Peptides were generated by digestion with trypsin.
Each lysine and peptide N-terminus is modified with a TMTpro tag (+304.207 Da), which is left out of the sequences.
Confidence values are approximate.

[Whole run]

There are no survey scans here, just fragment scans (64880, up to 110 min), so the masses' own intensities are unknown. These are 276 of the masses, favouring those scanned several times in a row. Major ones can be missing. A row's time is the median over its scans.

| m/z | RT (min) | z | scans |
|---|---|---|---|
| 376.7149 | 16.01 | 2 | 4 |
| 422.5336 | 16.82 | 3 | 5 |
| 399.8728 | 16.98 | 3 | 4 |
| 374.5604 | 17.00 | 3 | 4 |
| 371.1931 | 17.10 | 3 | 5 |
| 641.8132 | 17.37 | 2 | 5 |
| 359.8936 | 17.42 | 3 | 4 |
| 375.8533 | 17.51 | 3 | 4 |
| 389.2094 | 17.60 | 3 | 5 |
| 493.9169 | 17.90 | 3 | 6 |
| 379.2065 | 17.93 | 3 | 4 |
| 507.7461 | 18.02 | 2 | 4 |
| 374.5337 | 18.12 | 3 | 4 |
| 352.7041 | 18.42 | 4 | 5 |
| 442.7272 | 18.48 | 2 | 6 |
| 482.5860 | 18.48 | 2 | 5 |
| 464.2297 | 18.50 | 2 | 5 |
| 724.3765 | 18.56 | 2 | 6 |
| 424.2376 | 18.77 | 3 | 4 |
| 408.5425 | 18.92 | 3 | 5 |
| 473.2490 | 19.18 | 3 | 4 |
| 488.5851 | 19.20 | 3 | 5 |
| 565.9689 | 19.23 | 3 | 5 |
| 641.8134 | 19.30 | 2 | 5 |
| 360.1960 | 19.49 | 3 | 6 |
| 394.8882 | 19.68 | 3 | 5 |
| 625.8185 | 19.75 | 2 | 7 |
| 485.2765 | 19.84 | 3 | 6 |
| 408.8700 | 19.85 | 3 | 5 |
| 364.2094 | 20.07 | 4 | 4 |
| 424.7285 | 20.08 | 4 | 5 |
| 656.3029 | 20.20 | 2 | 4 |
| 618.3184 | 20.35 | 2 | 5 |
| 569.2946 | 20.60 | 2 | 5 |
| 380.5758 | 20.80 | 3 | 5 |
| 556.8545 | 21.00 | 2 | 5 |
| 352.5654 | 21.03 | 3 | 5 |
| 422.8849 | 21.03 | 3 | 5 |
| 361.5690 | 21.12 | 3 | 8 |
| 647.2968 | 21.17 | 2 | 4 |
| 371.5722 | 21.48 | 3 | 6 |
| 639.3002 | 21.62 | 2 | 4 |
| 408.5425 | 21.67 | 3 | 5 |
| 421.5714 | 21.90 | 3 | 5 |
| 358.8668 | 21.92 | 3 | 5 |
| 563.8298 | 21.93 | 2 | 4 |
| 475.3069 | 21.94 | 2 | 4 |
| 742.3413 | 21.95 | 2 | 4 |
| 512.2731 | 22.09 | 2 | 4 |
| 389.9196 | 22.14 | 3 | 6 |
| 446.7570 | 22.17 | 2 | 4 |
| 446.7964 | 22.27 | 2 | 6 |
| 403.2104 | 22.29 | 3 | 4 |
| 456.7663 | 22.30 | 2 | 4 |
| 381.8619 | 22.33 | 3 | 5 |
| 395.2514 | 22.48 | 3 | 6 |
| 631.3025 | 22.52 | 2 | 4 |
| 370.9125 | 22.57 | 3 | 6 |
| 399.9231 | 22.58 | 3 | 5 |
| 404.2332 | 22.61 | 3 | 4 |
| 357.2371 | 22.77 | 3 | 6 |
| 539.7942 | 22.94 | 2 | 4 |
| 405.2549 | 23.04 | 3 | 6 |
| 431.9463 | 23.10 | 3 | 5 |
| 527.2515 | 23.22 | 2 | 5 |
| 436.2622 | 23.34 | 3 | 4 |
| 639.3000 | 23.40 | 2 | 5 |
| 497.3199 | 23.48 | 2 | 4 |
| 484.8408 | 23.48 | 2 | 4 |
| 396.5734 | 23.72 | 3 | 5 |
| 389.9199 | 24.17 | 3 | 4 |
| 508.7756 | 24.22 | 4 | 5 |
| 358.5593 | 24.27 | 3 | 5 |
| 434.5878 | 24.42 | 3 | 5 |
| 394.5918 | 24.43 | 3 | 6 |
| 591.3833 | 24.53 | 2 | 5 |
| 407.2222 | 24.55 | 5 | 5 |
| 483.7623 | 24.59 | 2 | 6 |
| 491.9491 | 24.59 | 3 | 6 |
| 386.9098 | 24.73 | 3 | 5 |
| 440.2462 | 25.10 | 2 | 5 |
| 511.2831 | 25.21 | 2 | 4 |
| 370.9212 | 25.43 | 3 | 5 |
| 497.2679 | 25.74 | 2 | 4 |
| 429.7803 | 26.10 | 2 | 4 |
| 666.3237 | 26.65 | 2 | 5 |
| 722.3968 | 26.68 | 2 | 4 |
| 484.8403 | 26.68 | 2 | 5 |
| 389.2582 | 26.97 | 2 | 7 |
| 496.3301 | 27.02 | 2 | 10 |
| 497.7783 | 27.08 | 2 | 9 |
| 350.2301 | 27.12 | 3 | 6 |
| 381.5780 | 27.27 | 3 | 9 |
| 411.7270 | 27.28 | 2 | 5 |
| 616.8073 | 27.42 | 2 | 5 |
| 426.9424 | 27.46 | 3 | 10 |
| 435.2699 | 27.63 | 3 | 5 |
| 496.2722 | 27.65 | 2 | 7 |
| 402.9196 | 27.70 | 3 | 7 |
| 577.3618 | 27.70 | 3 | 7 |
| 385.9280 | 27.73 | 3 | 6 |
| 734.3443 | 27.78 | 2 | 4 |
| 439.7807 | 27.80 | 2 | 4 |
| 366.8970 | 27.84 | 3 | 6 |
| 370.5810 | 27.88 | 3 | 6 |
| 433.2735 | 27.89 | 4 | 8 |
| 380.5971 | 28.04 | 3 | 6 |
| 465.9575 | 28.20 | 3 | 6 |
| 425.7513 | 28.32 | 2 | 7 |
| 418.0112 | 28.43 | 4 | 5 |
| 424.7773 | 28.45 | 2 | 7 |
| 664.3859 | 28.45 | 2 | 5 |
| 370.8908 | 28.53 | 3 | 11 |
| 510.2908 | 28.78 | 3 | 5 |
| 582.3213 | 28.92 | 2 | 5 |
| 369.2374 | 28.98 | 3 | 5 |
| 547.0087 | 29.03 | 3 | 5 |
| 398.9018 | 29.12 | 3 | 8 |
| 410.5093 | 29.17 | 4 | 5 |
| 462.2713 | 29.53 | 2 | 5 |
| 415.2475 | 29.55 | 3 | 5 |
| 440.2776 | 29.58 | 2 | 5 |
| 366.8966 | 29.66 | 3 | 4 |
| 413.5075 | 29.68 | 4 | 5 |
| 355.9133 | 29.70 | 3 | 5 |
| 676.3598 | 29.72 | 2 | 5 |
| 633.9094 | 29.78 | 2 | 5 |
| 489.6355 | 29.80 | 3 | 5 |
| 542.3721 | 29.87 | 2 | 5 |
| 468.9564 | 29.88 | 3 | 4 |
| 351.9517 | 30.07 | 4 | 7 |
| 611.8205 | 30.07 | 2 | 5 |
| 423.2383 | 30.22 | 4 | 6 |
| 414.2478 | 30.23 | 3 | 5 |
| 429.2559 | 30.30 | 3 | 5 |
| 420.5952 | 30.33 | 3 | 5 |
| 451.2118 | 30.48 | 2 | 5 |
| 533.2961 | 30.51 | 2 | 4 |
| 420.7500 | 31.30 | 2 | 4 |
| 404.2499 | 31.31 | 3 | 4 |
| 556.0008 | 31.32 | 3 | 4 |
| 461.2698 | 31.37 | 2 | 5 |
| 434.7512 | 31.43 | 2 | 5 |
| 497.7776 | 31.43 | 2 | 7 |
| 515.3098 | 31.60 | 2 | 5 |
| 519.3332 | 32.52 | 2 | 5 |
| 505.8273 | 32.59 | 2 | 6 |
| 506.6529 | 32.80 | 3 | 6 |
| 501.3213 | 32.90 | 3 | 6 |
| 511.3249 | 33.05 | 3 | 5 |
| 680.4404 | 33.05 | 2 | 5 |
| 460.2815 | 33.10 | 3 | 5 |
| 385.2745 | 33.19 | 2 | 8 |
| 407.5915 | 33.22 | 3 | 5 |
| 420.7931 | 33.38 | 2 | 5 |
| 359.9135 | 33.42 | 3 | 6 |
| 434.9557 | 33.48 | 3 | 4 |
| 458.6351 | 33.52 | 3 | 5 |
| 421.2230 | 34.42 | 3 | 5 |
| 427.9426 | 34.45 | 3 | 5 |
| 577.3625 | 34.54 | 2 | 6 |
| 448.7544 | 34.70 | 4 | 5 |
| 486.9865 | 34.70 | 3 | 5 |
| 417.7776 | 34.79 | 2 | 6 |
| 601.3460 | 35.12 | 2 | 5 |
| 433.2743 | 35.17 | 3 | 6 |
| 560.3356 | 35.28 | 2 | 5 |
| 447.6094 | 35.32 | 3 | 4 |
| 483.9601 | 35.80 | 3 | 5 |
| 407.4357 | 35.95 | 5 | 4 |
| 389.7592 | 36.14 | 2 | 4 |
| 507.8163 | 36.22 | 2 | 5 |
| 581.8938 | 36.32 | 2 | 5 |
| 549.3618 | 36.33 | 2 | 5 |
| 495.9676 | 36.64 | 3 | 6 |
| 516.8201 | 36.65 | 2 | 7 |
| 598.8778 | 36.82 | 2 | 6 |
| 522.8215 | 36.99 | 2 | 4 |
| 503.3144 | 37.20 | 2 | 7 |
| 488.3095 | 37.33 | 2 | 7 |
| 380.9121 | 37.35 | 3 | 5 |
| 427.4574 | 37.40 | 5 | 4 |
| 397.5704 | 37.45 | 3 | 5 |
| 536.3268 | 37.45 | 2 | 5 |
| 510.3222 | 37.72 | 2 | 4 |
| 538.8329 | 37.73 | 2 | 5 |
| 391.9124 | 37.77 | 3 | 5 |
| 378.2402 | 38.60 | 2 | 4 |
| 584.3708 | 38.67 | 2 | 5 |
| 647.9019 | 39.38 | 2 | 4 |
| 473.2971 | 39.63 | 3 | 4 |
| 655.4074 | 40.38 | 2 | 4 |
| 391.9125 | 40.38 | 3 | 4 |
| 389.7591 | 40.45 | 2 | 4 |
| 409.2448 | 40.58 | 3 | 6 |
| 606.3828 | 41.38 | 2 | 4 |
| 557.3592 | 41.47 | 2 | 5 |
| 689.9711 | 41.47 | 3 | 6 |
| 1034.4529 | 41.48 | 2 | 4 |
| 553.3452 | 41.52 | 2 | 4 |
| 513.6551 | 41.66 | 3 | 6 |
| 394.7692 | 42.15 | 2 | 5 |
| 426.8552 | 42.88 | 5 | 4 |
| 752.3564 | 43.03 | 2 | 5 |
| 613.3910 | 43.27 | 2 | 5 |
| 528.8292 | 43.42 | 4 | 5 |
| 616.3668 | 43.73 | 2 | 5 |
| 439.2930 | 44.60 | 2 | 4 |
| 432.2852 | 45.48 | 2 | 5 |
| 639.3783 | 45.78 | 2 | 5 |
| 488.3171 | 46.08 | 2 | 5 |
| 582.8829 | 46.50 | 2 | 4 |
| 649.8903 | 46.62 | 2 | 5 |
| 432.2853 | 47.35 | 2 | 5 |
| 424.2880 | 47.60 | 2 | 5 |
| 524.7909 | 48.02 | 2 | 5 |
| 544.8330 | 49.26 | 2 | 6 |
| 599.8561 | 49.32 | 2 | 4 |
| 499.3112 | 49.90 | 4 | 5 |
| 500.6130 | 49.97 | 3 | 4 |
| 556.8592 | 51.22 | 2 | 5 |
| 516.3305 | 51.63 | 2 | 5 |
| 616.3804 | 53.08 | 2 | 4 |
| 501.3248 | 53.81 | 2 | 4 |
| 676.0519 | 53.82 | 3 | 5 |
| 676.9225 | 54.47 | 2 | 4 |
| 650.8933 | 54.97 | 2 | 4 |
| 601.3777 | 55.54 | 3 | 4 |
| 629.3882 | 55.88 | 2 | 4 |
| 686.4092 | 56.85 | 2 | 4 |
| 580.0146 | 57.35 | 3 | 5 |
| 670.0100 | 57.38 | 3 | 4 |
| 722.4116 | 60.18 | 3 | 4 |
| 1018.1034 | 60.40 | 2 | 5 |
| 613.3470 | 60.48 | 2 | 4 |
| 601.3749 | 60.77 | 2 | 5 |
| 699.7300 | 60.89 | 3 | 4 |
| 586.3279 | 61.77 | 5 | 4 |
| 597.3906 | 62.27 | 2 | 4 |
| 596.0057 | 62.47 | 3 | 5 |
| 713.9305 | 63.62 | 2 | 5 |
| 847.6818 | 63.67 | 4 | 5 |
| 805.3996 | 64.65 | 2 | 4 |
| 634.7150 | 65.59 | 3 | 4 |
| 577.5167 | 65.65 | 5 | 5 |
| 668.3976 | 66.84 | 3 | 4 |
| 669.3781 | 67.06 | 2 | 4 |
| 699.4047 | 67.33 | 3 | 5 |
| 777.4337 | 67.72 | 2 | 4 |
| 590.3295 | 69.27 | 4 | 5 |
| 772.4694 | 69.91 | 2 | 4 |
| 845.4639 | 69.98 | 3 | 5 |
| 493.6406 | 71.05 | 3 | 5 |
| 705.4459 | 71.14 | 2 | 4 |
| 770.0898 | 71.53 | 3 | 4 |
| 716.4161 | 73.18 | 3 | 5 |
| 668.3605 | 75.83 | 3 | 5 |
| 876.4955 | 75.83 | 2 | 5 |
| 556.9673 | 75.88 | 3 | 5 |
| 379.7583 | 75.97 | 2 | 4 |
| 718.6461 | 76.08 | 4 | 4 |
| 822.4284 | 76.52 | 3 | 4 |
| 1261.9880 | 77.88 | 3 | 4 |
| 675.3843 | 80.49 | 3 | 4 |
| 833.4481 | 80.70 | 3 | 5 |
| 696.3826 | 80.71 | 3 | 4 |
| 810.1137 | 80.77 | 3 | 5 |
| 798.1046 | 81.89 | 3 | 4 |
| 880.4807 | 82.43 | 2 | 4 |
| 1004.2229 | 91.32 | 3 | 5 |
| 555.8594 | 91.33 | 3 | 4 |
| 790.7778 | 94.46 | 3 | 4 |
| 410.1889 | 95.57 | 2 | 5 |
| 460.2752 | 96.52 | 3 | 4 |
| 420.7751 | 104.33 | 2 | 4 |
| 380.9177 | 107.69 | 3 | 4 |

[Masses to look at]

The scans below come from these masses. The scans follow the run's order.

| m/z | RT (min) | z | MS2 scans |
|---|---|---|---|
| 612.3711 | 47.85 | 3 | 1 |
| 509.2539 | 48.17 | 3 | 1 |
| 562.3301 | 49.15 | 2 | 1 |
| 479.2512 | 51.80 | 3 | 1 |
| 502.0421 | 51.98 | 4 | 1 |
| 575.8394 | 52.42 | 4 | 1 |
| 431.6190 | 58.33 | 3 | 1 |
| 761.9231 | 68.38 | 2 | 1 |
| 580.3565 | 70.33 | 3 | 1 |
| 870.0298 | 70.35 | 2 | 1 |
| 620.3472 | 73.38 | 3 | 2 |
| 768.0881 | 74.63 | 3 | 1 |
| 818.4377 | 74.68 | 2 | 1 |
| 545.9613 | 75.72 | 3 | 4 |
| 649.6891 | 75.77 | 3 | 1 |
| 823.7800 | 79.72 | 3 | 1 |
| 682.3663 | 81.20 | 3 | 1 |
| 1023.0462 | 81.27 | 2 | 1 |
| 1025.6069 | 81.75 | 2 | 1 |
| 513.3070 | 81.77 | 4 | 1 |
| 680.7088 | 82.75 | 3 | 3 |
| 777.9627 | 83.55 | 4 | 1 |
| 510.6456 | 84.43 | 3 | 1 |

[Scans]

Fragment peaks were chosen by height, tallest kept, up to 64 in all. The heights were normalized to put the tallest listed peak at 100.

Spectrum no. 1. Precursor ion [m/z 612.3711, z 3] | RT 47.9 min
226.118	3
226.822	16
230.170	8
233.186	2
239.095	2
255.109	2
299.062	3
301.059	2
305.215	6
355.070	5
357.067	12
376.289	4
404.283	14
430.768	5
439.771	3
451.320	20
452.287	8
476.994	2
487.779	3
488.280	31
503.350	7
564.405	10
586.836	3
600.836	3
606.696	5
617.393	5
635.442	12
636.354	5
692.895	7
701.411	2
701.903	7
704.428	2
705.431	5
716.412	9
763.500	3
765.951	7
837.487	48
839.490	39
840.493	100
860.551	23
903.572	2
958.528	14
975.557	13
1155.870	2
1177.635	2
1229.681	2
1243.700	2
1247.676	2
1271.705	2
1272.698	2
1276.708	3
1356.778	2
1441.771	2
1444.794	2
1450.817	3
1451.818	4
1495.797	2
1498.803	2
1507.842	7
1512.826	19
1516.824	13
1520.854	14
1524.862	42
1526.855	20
Best candidate: VVNSRDPQALK
Confidence: very strong
Marked peaks:
- 488.280: b6(2+)
- 860.551: y5
- 451.320: y1
- 404.283: b1
- 958.528: b6-NH3
- 975.557: b6
- 635.442: y3
- 564.405: y2
- 716.412: y10(2+)
- 692.895: b10(2+)
- 503.350: b2
- 305.215: tag ion
- 636.354: b9(2+)
- 617.393: b3
- 606.696: parent-NH3(3+)
- 430.768: b5(2+)
- 376.289: a1
- 763.500: y4
- 600.836: b8(2+)
- 1272.698: b9+i
- 704.428: b4
- 1271.705: b9
- 1243.700: a9

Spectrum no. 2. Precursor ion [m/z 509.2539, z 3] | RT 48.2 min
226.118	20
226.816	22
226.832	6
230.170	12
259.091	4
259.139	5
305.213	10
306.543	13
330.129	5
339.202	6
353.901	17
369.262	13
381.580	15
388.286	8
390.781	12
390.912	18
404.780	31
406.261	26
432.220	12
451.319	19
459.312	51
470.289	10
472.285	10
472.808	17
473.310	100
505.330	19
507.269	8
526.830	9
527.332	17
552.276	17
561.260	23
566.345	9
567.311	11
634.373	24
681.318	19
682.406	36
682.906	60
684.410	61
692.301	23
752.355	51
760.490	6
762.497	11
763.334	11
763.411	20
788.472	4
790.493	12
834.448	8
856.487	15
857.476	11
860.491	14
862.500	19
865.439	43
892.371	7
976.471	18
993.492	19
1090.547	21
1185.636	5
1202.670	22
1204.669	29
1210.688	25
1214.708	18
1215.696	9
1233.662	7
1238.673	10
Best candidate: TVEEAMEQER
Confidence: strong
Marked peaks:
- 406.261: b1
- 634.373: b3
- 692.301: y5
- 561.260: y4
- 763.411: b4
- 505.330: b2
- 432.220: y3
- 763.334: y6
- 305.213: tag ion
- 834.448: b5
- 892.371: y7
Looks chimeric with: KAHPQLAEEFTR [z=4] - y4 552.276, y5 681.318, y6 752.355, y7 865.439, y8 993.492, y9 1090.547

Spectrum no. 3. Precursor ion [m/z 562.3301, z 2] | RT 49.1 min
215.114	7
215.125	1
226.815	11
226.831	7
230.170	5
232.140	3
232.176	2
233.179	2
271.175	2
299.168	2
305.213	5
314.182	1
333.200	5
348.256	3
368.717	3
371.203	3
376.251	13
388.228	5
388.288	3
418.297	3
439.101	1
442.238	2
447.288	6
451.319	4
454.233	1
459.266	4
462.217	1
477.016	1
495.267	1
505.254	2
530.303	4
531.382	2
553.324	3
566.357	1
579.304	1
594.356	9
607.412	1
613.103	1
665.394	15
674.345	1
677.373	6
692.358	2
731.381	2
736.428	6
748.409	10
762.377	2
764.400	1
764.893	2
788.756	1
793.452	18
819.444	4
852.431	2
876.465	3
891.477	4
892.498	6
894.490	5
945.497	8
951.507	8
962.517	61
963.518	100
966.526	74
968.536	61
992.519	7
Best candidate: AAFAAGVGR
Confidence: very strong
Marked peaks:
- 793.452: b6
- 665.394: b4
- 376.251: b1
- 748.409: y8
- 594.356: b3
- 215.114: y2-NH3
- 677.373: y7
- 736.428: b5
- 447.288: b2
- 305.213: tag ion
- 388.228: y4
- 459.266: y5
- 530.303: y6
- 553.324: parent-H2O(2+)
- 348.256: a1
- 232.140: y2
- 371.203: y4-NH3
- 731.381: y8-NH3
- 442.238: y5-NH3
- 299.168: int AAGV
- 566.357: a3
- 314.182: y3-NH3

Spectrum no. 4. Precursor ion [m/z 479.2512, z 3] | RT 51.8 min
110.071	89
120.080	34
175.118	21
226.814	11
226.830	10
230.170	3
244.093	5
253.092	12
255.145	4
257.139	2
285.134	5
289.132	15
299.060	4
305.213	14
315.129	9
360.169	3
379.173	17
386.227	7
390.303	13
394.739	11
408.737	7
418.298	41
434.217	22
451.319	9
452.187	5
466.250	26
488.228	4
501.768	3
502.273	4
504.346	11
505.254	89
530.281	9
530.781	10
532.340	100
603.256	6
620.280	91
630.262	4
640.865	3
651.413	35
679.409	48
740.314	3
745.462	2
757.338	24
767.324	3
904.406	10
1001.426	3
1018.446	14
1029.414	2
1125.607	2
Best candidate: INFHDAGAMR
Confidence: very strong
Marked peaks:
- 532.340: b2
- 620.280: y6
- 505.254: y5
- 110.071: Imm-H
- 679.409: b3
- 418.298: b1
- 651.413: a3
- 120.080: Imm-F
- 466.250: b5(2+)
- 757.338: y7
- 434.217: y4
- 175.118: y1
- 379.173: y7(2+)
- 289.132: y2-NH3
- 305.213: tag ion
- 1018.446: y9
- 390.303: a1
- 253.092: int HD
- 504.346: a2
- 530.781: b7(2+)+i
- 904.406: y8
- 315.129: int DAGA
- 530.281: b7(2+)
- 408.737: b4(2+)
- 603.256: y6-NH3
- 244.093: int DAG
- 285.134: int FH
- 488.228: y5-NH3
- 502.273: b6(2+)+i
- 360.169: y3-NH3
- 501.768: b6(2+)
- 740.314: y7-NH3
- 1001.426: y9-NH3
- 257.139: int FH-CO

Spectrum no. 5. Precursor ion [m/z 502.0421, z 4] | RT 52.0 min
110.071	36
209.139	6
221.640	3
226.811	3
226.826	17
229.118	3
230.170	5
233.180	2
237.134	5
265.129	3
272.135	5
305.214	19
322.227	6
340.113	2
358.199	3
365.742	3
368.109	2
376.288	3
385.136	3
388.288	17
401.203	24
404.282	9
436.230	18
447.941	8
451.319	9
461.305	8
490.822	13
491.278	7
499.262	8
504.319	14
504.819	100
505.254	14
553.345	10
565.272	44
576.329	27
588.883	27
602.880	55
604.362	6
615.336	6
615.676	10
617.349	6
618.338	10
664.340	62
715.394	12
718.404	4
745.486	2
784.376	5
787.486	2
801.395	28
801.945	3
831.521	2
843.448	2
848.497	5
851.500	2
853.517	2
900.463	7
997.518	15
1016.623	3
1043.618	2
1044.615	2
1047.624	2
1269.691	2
Best candidate: VGDKPVHVEFNR
Confidence: very strong
Marked peaks:
- 504.819: b4(2+)
- 664.340: y5
- 602.880: b6(2+)
- 565.272: y4
- 110.071: Imm-H
- 801.395: y6
- 576.329: b3
- 401.203: y6(2+)
- 305.214: tag ion
- 436.230: y3
- 997.518: y8
- 553.345: b5(2+)
- 404.282: b1
- 447.941: b7(3+)
- 461.305: b2
- 499.262: y8(2+)
- 900.463: y7
- 209.139: int VH-CO
- 784.376: y6-NH3
- 237.134: int VH
- 272.135: y2-NH3
- 376.288: a1
- 229.118: int VE

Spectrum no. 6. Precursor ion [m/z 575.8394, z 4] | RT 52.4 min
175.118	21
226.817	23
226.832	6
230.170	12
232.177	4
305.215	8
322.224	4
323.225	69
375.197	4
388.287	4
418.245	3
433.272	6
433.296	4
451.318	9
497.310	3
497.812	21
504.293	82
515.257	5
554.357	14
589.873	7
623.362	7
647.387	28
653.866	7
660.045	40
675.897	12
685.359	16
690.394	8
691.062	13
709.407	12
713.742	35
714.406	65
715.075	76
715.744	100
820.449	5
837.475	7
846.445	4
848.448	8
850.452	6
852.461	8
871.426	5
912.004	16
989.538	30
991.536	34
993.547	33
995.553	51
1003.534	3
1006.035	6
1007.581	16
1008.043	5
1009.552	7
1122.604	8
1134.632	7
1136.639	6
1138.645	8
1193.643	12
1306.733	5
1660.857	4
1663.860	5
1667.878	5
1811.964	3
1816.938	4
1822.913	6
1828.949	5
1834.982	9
Best candidate: unknown

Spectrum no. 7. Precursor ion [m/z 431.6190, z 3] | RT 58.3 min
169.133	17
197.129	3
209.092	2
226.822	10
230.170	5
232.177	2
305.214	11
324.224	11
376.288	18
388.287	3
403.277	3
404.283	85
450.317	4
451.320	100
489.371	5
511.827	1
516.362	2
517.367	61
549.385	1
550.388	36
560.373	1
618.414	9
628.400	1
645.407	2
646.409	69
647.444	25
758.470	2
Best candidate: unknown

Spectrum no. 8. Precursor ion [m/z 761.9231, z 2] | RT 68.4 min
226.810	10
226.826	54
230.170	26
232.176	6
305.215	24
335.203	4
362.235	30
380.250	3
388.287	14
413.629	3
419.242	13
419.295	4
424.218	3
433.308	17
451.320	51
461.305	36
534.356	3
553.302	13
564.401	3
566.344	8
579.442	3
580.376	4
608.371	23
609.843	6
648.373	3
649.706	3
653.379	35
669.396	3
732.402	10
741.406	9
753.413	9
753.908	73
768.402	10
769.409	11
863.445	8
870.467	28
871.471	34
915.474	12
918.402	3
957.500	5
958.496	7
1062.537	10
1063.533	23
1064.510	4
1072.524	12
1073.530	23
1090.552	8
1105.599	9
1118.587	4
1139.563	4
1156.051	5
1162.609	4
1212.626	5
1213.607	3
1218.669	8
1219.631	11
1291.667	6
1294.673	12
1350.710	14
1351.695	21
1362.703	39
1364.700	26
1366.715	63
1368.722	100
Best candidate: GVFFDSDK
Confidence: very strong
Marked peaks:
- 451.320: y1
- 461.305: b2
- 653.379: y3
- 362.235: b1
- 870.467: b5
- 305.215: tag ion
- 608.371: b3
- 433.308: a2
- 915.474: y5
- 1072.524: b7
- 1062.537: y6
- 768.402: y4
- 753.413: parent-NH3(2+)
- 566.344: y2
- 957.500: b6
- 580.376: a3

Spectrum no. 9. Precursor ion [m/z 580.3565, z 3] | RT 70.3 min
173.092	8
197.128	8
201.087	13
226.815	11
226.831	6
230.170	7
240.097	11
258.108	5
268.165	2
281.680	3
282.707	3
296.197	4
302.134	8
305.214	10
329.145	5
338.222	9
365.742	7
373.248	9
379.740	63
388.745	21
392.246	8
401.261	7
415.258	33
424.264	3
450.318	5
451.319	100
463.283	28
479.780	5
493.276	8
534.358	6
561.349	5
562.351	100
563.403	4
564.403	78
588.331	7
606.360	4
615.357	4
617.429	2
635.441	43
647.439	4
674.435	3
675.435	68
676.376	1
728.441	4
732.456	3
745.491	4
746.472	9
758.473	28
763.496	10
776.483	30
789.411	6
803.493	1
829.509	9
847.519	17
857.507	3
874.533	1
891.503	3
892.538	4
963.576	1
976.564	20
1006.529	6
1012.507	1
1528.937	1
Best candidate: SAVLTAEQALK
Confidence: very strong
Marked peaks:
- 562.351: b3
- 451.319: y1
- 564.403: y2
- 675.435: b4
- 635.441: y3
- 776.483: b5
- 463.283: b2
- 758.473: b5-H2O
- 976.564: b7
- 847.519: b6
- 201.087: int AE
- 240.097: int EQ-H2O
- 763.496: y4
- 305.214: tag ion
- 829.509: b6-H2O
- 746.472: y4-NH3
- 173.092: int TA
- 302.134: int TAE
- 392.246: b1
- 534.358: a3
- 258.108: int EQ
- 329.145: int AEQ
- 745.491: y4-H2O
- 892.538: y5
- 647.439: a4
- 282.707: y2(2+)
- 617.429: y3-H2O
- 874.533: y5-H2O
- 963.576: y6

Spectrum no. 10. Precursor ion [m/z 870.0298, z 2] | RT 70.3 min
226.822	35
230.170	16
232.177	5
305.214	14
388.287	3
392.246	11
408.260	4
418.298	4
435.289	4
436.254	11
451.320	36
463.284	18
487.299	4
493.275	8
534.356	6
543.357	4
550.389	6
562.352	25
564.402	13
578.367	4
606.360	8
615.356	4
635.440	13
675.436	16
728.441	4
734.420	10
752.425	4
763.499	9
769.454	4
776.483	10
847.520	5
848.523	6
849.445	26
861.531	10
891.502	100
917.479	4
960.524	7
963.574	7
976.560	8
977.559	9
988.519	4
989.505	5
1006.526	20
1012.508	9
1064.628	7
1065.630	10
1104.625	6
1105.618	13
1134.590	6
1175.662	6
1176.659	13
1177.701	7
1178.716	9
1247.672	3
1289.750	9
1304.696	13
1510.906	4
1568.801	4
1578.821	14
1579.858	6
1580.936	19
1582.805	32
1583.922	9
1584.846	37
The same neutral mass as scan 9, at another charge and at about the same time. Shared peaks include that scan's b5, b6, b7, y1, y2, y3, y4 and y6.
Best candidate: SAVLTAEQALK
Confidence: very strong
Marked peaks:
- 451.320: y1
- 562.352: b3
- 463.284: b2
- 675.436: b4
- 305.214: tag ion
- 635.440: y3
- 564.402: y2
- 392.246: b1
- 776.483: b5
- 977.559: b7+i
- 763.499: y4
- 976.560: b7
- 963.574: y6
- 1177.701: y8
- 1064.628: y7
- 1104.625: b8
- 534.356: a3
- 1175.662: b9
- 847.520: b6
- 435.289: a2

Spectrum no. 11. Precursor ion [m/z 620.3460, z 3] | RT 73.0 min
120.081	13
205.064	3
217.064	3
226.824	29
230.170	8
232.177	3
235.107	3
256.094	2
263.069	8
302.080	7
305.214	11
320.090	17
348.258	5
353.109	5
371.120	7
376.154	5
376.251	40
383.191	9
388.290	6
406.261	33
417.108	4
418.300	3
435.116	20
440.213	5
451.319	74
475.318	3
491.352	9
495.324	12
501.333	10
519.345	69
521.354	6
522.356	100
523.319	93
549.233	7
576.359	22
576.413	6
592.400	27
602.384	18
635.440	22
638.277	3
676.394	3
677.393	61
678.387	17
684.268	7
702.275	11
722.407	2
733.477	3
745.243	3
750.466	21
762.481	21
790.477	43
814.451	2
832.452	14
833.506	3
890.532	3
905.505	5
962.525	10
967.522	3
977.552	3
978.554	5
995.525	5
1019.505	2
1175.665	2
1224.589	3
Best candidate: AFPGLN[+0.9840]GM[+15.9949]DLAK
Confidence: very strong
Marked peaks:
- 522.356: y2
- 523.319: b2
- 451.319: y1
- 677.393: b4
- 790.477: b5
- 376.251: b1
- 635.440: y3
- 762.481: a5
- 750.466: y4
- 435.116: int N[+0.9840]GM[+15.9949]D
- 320.090: int N[+0.9840]GM[+15.9949]
- 120.081: Imm-F
- 495.324: a2
- 305.214: tag ion
- 962.525: b7
- 383.191: int PGLN[+0.9840]
- 263.069: int M[+15.9949]D
- 376.154: int M[+15.9949]DL
- 905.505: b6
- 440.213: int PGLN[+0.9840]G
- 348.258: a1
- 205.064: int GM[+15.9949]
- 1224.589: b9
- 833.506: y5-CH4SO
- 1175.665: y9-CH4SO

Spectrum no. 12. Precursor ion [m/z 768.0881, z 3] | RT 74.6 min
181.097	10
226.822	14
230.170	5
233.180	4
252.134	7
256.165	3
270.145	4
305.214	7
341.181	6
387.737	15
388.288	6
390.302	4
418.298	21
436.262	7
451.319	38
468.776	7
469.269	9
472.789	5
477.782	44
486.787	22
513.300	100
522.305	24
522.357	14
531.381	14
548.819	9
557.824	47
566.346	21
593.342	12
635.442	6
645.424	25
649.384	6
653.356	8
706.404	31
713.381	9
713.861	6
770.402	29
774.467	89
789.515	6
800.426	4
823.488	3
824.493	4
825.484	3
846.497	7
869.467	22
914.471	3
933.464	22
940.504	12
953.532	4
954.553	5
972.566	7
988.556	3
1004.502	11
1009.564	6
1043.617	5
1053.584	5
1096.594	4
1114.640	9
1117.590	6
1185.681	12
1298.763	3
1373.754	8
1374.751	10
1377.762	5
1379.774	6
Best candidate: IINEPTAAALAYGM[+15.9949]DK
Confidence: very strong
Marked peaks:
- 774.467: b4
- 451.319: y1
- 706.404: y4-CH4SO
- 770.402: y4
- 645.424: b3
- 869.467: y5-CH4SO
- 933.464: y5
- 418.298: b1
- 566.346: y2
- 531.381: b2
- 940.504: y6-CH4SO
- 1185.681: b9
- 1004.502: y6
- 713.381: y3
- 1114.640: b8
- 305.214: tag ion
- 972.566: b6
- 252.134: int PTA-H2O
- 341.181: int PTAA
- 649.384: y3-CH4SO
- 1117.590: y7
- 954.553: b6-H2O
- 1053.584: y7-CH4SO
- 390.302: a1
- 270.145: int PTA
- 1298.763: b10
- 256.165: int AAL
Looks chimeric with: INISNYSSNEELLAK [z=3] - y2 522.357, y3 635.442, b5 846.497, b6 1009.564, b7 1096.594

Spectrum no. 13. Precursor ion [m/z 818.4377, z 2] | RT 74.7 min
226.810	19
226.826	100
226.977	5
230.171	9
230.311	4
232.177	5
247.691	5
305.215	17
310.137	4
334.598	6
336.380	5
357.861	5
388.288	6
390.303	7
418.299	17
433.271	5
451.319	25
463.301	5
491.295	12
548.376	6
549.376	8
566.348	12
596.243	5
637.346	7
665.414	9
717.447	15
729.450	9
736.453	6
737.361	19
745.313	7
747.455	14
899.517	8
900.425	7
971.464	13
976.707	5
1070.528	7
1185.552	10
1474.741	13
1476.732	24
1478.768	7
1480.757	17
Best candidate: WMDYAVDK
Confidence: very strong
Marked peaks:
- 451.319: y1
- 737.361: b3
- 305.215: tag ion
- 971.464: b5
- 566.348: y2
- 491.295: b1
- 1185.552: b7
- 665.414: y3
- 899.517: y5
- 1070.528: b6
- 900.425: b4
- 736.453: y4
- 463.301: a1

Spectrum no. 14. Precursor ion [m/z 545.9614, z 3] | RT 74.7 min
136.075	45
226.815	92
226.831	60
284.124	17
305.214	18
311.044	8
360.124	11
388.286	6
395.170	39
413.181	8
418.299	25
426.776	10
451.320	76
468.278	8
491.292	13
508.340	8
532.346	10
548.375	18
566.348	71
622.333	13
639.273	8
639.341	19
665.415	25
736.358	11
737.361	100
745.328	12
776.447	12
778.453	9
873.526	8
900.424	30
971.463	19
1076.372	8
Same neutral mass as scan 13, at another charge and at about the same time. Shared peaks include scan 13's b1, b3, b4, b5, y1, y2 and y3.
Best candidate: WMDYAVDK
Confidence: very strong
Marked peaks:
- 737.361: b3
- 451.320: y1
- 566.348: y2
- 136.075: Imm-Y
- 900.424: b4
- 665.415: y3
- 971.463: b5
- 305.214: tag ion
- 491.292: b1
- 622.333: b2

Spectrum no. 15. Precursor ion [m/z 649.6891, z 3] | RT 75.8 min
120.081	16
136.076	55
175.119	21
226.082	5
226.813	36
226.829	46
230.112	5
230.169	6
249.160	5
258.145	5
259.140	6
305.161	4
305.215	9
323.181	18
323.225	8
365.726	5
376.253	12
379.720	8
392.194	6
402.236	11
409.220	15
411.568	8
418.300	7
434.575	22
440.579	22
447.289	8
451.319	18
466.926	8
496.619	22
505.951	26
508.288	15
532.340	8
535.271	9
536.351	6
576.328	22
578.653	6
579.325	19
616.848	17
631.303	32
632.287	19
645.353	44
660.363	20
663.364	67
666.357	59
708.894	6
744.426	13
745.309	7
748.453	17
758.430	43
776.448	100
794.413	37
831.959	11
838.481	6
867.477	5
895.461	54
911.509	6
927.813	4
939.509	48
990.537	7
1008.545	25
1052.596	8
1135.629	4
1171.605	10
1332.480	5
Best candidate: AAESLYLTQSAVSFR
Confidence: very strong
Marked peaks:
- 776.448: b5
- 663.364: b4
- 666.357: y6
- 136.076: Imm-Y
- 895.461: y8
- 939.509: b6
- 645.353: b4-H2O
- 758.430: b5-H2O
- 794.413: y7
- 1008.545: y9
- 576.328: b3
- 175.119: y1
- 579.325: y5
- 748.453: a5
- 120.081: Imm-F
- 409.220: y3
- 508.288: y4
- 376.253: b1
- 1171.605: y10
- 305.215: tag ion
- 447.289: b2
- 1052.596: b7
- 990.537: y9-H2O
- 392.194: y3-NH3
- 258.145: int SAV
- 230.112: int TQ
- 1135.629: b8-H2O
- 305.161: y2-NH3

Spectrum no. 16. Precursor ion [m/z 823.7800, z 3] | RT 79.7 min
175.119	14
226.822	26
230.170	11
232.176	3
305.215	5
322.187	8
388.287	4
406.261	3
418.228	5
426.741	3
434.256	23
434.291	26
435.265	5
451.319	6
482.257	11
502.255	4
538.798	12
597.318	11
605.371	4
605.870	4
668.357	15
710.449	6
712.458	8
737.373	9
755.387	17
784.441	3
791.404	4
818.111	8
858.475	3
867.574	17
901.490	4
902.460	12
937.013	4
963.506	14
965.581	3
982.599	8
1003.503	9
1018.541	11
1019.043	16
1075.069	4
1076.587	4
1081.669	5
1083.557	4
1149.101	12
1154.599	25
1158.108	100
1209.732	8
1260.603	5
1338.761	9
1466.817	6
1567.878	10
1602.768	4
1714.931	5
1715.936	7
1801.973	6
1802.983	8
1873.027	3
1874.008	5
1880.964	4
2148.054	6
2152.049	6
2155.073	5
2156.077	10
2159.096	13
Best candidate: EYASFTQEQVDKIFR
Confidence: very strong
Marked peaks:
- 434.291: y4(2+)
- 434.256: b1
- 755.387: b4
- 867.574: y4
- 1019.043: y14(2+)+i
- 668.357: b3
- 175.119: y1
- 902.460: b5
- 1018.541: y14(2+)
- 597.318: b2
- 1567.878: y10
- 1003.503: b6
- 737.373: b4-H2O
- 1338.761: y8
- 1802.983: y12+i
- 818.111: parent-NH3(3+)
- 982.599: y5
- 1209.732: y7
- 322.187: y2
- 1715.936: y11+i
- 1466.817: y9
- 1801.973: y12
- 1260.603: b8
- 305.215: tag ion
- 1714.931: y11
- 435.265: y3
- 1081.669: y6
- 1602.768: b11
- 605.870: y7(2+)+i
- 901.490: y12(2+)
- 605.371: y7(2+)
- 937.013: y13(2+)
- 784.441: y10(2+)
- 965.581: y5-NH3
- 1873.027: y13
- 406.261: a1

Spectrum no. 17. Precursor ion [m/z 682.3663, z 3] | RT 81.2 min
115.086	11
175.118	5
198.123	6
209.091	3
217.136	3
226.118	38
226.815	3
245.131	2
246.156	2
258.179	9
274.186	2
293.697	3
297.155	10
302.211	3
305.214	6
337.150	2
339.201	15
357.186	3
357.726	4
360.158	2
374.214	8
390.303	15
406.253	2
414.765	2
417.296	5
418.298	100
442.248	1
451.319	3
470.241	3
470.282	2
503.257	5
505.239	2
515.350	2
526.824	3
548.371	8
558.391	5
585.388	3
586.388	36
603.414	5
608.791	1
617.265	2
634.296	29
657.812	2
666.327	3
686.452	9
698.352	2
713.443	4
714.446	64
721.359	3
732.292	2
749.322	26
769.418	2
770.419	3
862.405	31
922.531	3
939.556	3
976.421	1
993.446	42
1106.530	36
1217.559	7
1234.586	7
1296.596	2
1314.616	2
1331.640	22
Best candidate: IPAQPQLMLDMEQAR
Confidence: very strong
Marked peaks:
- 418.298: b1
- 714.446: b4
- 993.446: y8
- 226.118: int QP
- 586.388: b3
- 1106.530: y9
- 862.405: y7
- 634.296: y5
- 749.322: y6
- 1331.640: y11
- 390.303: a1
- 339.201: int PQL
- 297.155: int PAQ
- 686.452: a4
- 374.214: y3
- 1217.559: y10-NH3
- 1234.586: y10
- 198.123: int QP-CO
- 305.214: tag ion
- 558.391: a3
- 503.257: y4
- 175.118: y1
- 470.241: int PQLM
- 939.556: b6
- 922.531: b6-NH3
- 217.136: int LM-CO
- 357.186: y3-NH3
- 666.327: y11(2+)
- 657.812: y11-NH3(2+)
- 360.158: int MLD
- 698.352: int PQLMLD
- 246.156: y2
- 732.292: y6-NH3
- 515.350: b2
- 245.131: int LM
- 617.265: y5-NH3
- 1314.616: y11-NH3
- 608.791: y10-H2O(2+)
- 976.421: y8-NH3

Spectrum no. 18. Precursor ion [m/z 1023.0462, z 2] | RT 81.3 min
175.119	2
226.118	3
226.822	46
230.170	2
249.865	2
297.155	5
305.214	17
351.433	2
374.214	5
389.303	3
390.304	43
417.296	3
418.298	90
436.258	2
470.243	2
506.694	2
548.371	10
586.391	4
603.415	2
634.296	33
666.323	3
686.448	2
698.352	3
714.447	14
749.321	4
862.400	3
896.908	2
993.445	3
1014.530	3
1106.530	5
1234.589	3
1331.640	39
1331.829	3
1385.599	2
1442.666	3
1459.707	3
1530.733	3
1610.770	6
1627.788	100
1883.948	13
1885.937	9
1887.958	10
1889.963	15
The same neutral mass as scan 17, at another charge and at about the same time. Recurring here: scan 17's y5, y6, y7, y8, y9, y10, y11 and y11(2+).
Best candidate: IPAQPQLMLDMEQAR
Confidence: very strong
Marked peaks:
- 1627.788: y14
- 418.298: b1
- 390.304: a1
- 1331.640: y11
- 634.296: y5
- 305.214: tag ion
- 714.447: b4
- 1610.770: y14-NH3
- 374.214: y3
- 1106.530: y9
- 297.155: int PAQ
- 749.321: y6
- 586.391: b3
- 1459.707: y12
- 1442.666: y12-NH3
- 1530.733: y13
- 993.445: y8
- 862.400: y7
- 1014.530: parent-NH3(2+)
- 226.118: int QP
- 666.323: y11(2+)
- 698.352: int PQLMLD
- 1234.589: y10
- 470.243: int PQLM
- 175.119: y1
- 686.448: a4

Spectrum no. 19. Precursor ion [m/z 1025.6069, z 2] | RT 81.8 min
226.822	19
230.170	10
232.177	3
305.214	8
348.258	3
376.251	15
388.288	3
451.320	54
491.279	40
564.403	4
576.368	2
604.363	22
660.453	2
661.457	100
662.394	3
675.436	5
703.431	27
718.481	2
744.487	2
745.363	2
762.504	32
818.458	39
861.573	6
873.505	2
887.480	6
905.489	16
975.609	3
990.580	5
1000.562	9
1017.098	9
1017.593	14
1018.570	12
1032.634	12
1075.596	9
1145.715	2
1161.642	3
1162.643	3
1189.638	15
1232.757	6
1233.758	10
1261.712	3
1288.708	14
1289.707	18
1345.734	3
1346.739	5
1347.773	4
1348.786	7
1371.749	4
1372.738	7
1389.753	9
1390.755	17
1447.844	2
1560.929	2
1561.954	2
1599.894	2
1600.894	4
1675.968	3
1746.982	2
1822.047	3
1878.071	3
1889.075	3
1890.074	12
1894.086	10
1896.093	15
Best candidate: ADLVDSLGNVTPIK
Confidence: very strong
Marked peaks:
- 661.457: y3
- 451.320: y1
- 491.279: b2
- 818.458: b5
- 762.504: y4
- 703.431: b4
- 604.363: b3
- 1289.707: b10+i
- 905.489: b6
- 1189.638: b9
- 376.251: b1
- 1017.593: parent-NH3(2+)+i
- 1288.708: b10
- 1018.570: b7
- 1032.634: y7
- 1017.098: parent-NH3(2+)
- 1389.753: b11
- 1000.562: b7-H2O
- 1075.596: b8
- 305.214: tag ion
- 1348.786: y10+i
- 1372.738: b11-NH3
- 887.480: b6-H2O
- 861.573: y5
- 1232.757: y9
- 675.436: a4
- 990.580: a7
- 1347.773: y10
- 1371.749: b11-H2O
- 564.403: y2
- 1600.894: b13+i
- 975.609: y6
- 1162.643: a9+i
- 1161.642: a9
- 348.258: a1
- 576.368: a3
- 1599.894: b13
- 744.487: y4-H2O
- 1145.715: y8

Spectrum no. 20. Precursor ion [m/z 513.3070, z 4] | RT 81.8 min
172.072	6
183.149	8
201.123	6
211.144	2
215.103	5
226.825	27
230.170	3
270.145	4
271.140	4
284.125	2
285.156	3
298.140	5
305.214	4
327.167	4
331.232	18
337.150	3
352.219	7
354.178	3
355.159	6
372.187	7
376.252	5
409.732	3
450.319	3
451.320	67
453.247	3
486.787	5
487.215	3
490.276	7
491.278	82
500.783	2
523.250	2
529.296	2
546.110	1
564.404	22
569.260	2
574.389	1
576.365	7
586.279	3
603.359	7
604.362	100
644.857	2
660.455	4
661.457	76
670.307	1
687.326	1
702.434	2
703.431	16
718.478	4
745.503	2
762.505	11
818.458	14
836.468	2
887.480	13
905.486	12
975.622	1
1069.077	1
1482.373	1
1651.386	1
The same neutral mass as scan 19, at another charge and at about the same time. The peaks in common include that scan's b4, b5, b6, y1, y2, y3, y4 and y6.
Best candidate: ADLVDSLGNVTPIK
Confidence: very strong
Marked peaks:
- 604.362: b3
- 491.278: b2
- 661.457: y3
- 451.320: y1
- 564.404: y2
- 331.232: y3(2+)
- 703.431: b4
- 818.458: b5
- 887.480: b6-H2O
- 905.486: b6
- 762.505: y4
- 183.149: int PI-CO
- 576.365: a3
- 372.187: int SLGN
- 201.123: int SL
- 172.072: int GN
- 215.103: int VD
- 376.252: b1
- 305.214: tag ion
- 271.140: int GNV
- 285.156: int LGN
- 211.144: int PI
- 975.622: y6

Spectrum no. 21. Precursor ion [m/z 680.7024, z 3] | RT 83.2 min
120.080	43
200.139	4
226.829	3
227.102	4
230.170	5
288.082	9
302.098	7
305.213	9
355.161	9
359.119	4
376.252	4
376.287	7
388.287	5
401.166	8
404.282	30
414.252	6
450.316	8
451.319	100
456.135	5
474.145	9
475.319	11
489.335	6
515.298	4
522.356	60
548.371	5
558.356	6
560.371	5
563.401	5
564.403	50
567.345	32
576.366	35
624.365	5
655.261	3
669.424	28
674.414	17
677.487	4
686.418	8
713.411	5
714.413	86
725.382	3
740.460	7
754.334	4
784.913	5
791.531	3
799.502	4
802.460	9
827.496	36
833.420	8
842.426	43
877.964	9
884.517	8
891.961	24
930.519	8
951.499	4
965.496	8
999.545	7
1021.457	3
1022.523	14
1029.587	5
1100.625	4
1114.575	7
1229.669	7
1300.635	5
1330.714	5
Best candidate: VYFIGDDADAFAK
Confidence: very strong
Marked peaks:
- 451.319: y1
- 714.413: b3
- 522.356: y2
- 120.080: Imm-F
- 827.496: b4
- 567.345: b2
- 404.282: b1
- 669.424: y3
- 305.213: tag ion
- 288.082: int GDD
- 686.418: a3
- 401.166: int IGDD
- 884.517: b5
- 302.098: int DDA
- 740.460: y4
- 376.287: a1
- 999.545: b6
- 1114.575: b7
- 1300.635: b9
- 359.119: int GDDA
- 799.502: a4
Looks chimeric with: VATPEQVAETHTDVFNILK [z=4] - b2 475.319, y2 564.403, b3 576.366, y3 677.487, y4 791.531, b5 802.460, b6 930.519, b7 1029.587, b8 1100.625, b9 1229.669, b10 1330.714

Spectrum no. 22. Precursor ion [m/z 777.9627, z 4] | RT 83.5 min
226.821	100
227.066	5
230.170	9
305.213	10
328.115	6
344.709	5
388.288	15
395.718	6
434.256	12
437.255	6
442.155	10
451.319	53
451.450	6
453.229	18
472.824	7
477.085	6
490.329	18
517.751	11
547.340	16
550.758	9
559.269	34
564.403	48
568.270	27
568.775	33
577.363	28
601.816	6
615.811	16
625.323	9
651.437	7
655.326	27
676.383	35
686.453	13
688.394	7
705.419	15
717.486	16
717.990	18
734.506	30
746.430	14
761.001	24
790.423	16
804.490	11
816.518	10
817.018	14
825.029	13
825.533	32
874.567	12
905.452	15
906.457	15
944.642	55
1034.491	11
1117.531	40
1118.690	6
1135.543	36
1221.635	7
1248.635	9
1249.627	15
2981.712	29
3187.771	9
Best candidate: ELENDETLLVQSGKPIGILK
Confidence: very strong
Marked peaks:
- 944.642: y6
- 451.319: y1
- 564.403: y2
- 1117.531: b7-H2O
- 1135.543: b7
- 676.383: b3
- 734.506: y4
- 577.363: int SGK
- 761.001: y9(2+)
- 490.329: int GK
- 717.990: y8(2+)+i
- 547.340: b2
- 717.486: y8(2+)
- 790.423: b4
- 906.457: b5+i
- 705.419: int QSGK
- 905.452: b5
- 817.018: y10-NH3(2+)+i
- 825.029: y10(2+)
- 874.567: y11(2+)
- 434.256: b1
- 1034.491: b6
- 816.518: y10-NH3(2+)
- 305.213: tag ion
- 1248.635: b8
- 472.824: y6(2+)

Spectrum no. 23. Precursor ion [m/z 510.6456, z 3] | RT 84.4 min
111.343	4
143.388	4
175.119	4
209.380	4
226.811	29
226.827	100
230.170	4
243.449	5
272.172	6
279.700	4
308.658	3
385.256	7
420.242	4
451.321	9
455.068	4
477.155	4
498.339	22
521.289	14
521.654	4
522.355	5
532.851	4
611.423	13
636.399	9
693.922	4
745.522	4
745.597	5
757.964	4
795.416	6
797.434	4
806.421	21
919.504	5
Best candidate: DTIGDIIILPR
Confidence: very strong
Marked peaks:
- 498.339: y4
- 806.421: b5
- 521.289: b2
- 611.423: y5
- 385.256: y3
- 272.172: y2
- 919.504: b6
- 420.242: b1
- 175.119: y1

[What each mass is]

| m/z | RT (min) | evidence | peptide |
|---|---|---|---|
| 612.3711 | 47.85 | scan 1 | VVNSRDPQALK |
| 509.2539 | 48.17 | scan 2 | TVEEAMEQER |
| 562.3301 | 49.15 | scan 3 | AAFAAGVGR |
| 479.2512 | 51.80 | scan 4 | INFHDAGAMR |
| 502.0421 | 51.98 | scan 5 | VGDKPVHVEFNR |
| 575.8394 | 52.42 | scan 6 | no label |
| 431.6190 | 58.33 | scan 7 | no label |
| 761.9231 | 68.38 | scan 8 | GVFFDSDK |
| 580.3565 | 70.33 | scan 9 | SAVLTAEQALK |
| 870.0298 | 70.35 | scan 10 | SAVLTAEQALK |
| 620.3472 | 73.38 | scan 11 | AFPGLN[+0.9840]GM[+15.9949]DLAK |
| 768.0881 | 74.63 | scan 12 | IINEPTAAALAYGM[+15.9949]DK |
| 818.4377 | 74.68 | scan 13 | WMDYAVDK |
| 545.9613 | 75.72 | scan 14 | WMDYAVDK |
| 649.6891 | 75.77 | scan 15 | AAESLYLTQSAVSFR |
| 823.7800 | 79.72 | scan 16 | EYASFTQEQVDKIFR |
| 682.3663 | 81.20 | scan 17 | IPAQPQLMLDMEQAR |
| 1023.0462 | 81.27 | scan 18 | IPAQPQLMLDMEQAR |
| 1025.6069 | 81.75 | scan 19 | ADLVDSLGNVTPIK |
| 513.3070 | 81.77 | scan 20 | ADLVDSLGNVTPIK |
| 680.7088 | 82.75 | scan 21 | VYFIGDDADAFAK |
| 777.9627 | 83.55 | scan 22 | ELENDETLLVQSGKPIGILK |
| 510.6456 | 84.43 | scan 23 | DTIGDIIILPR |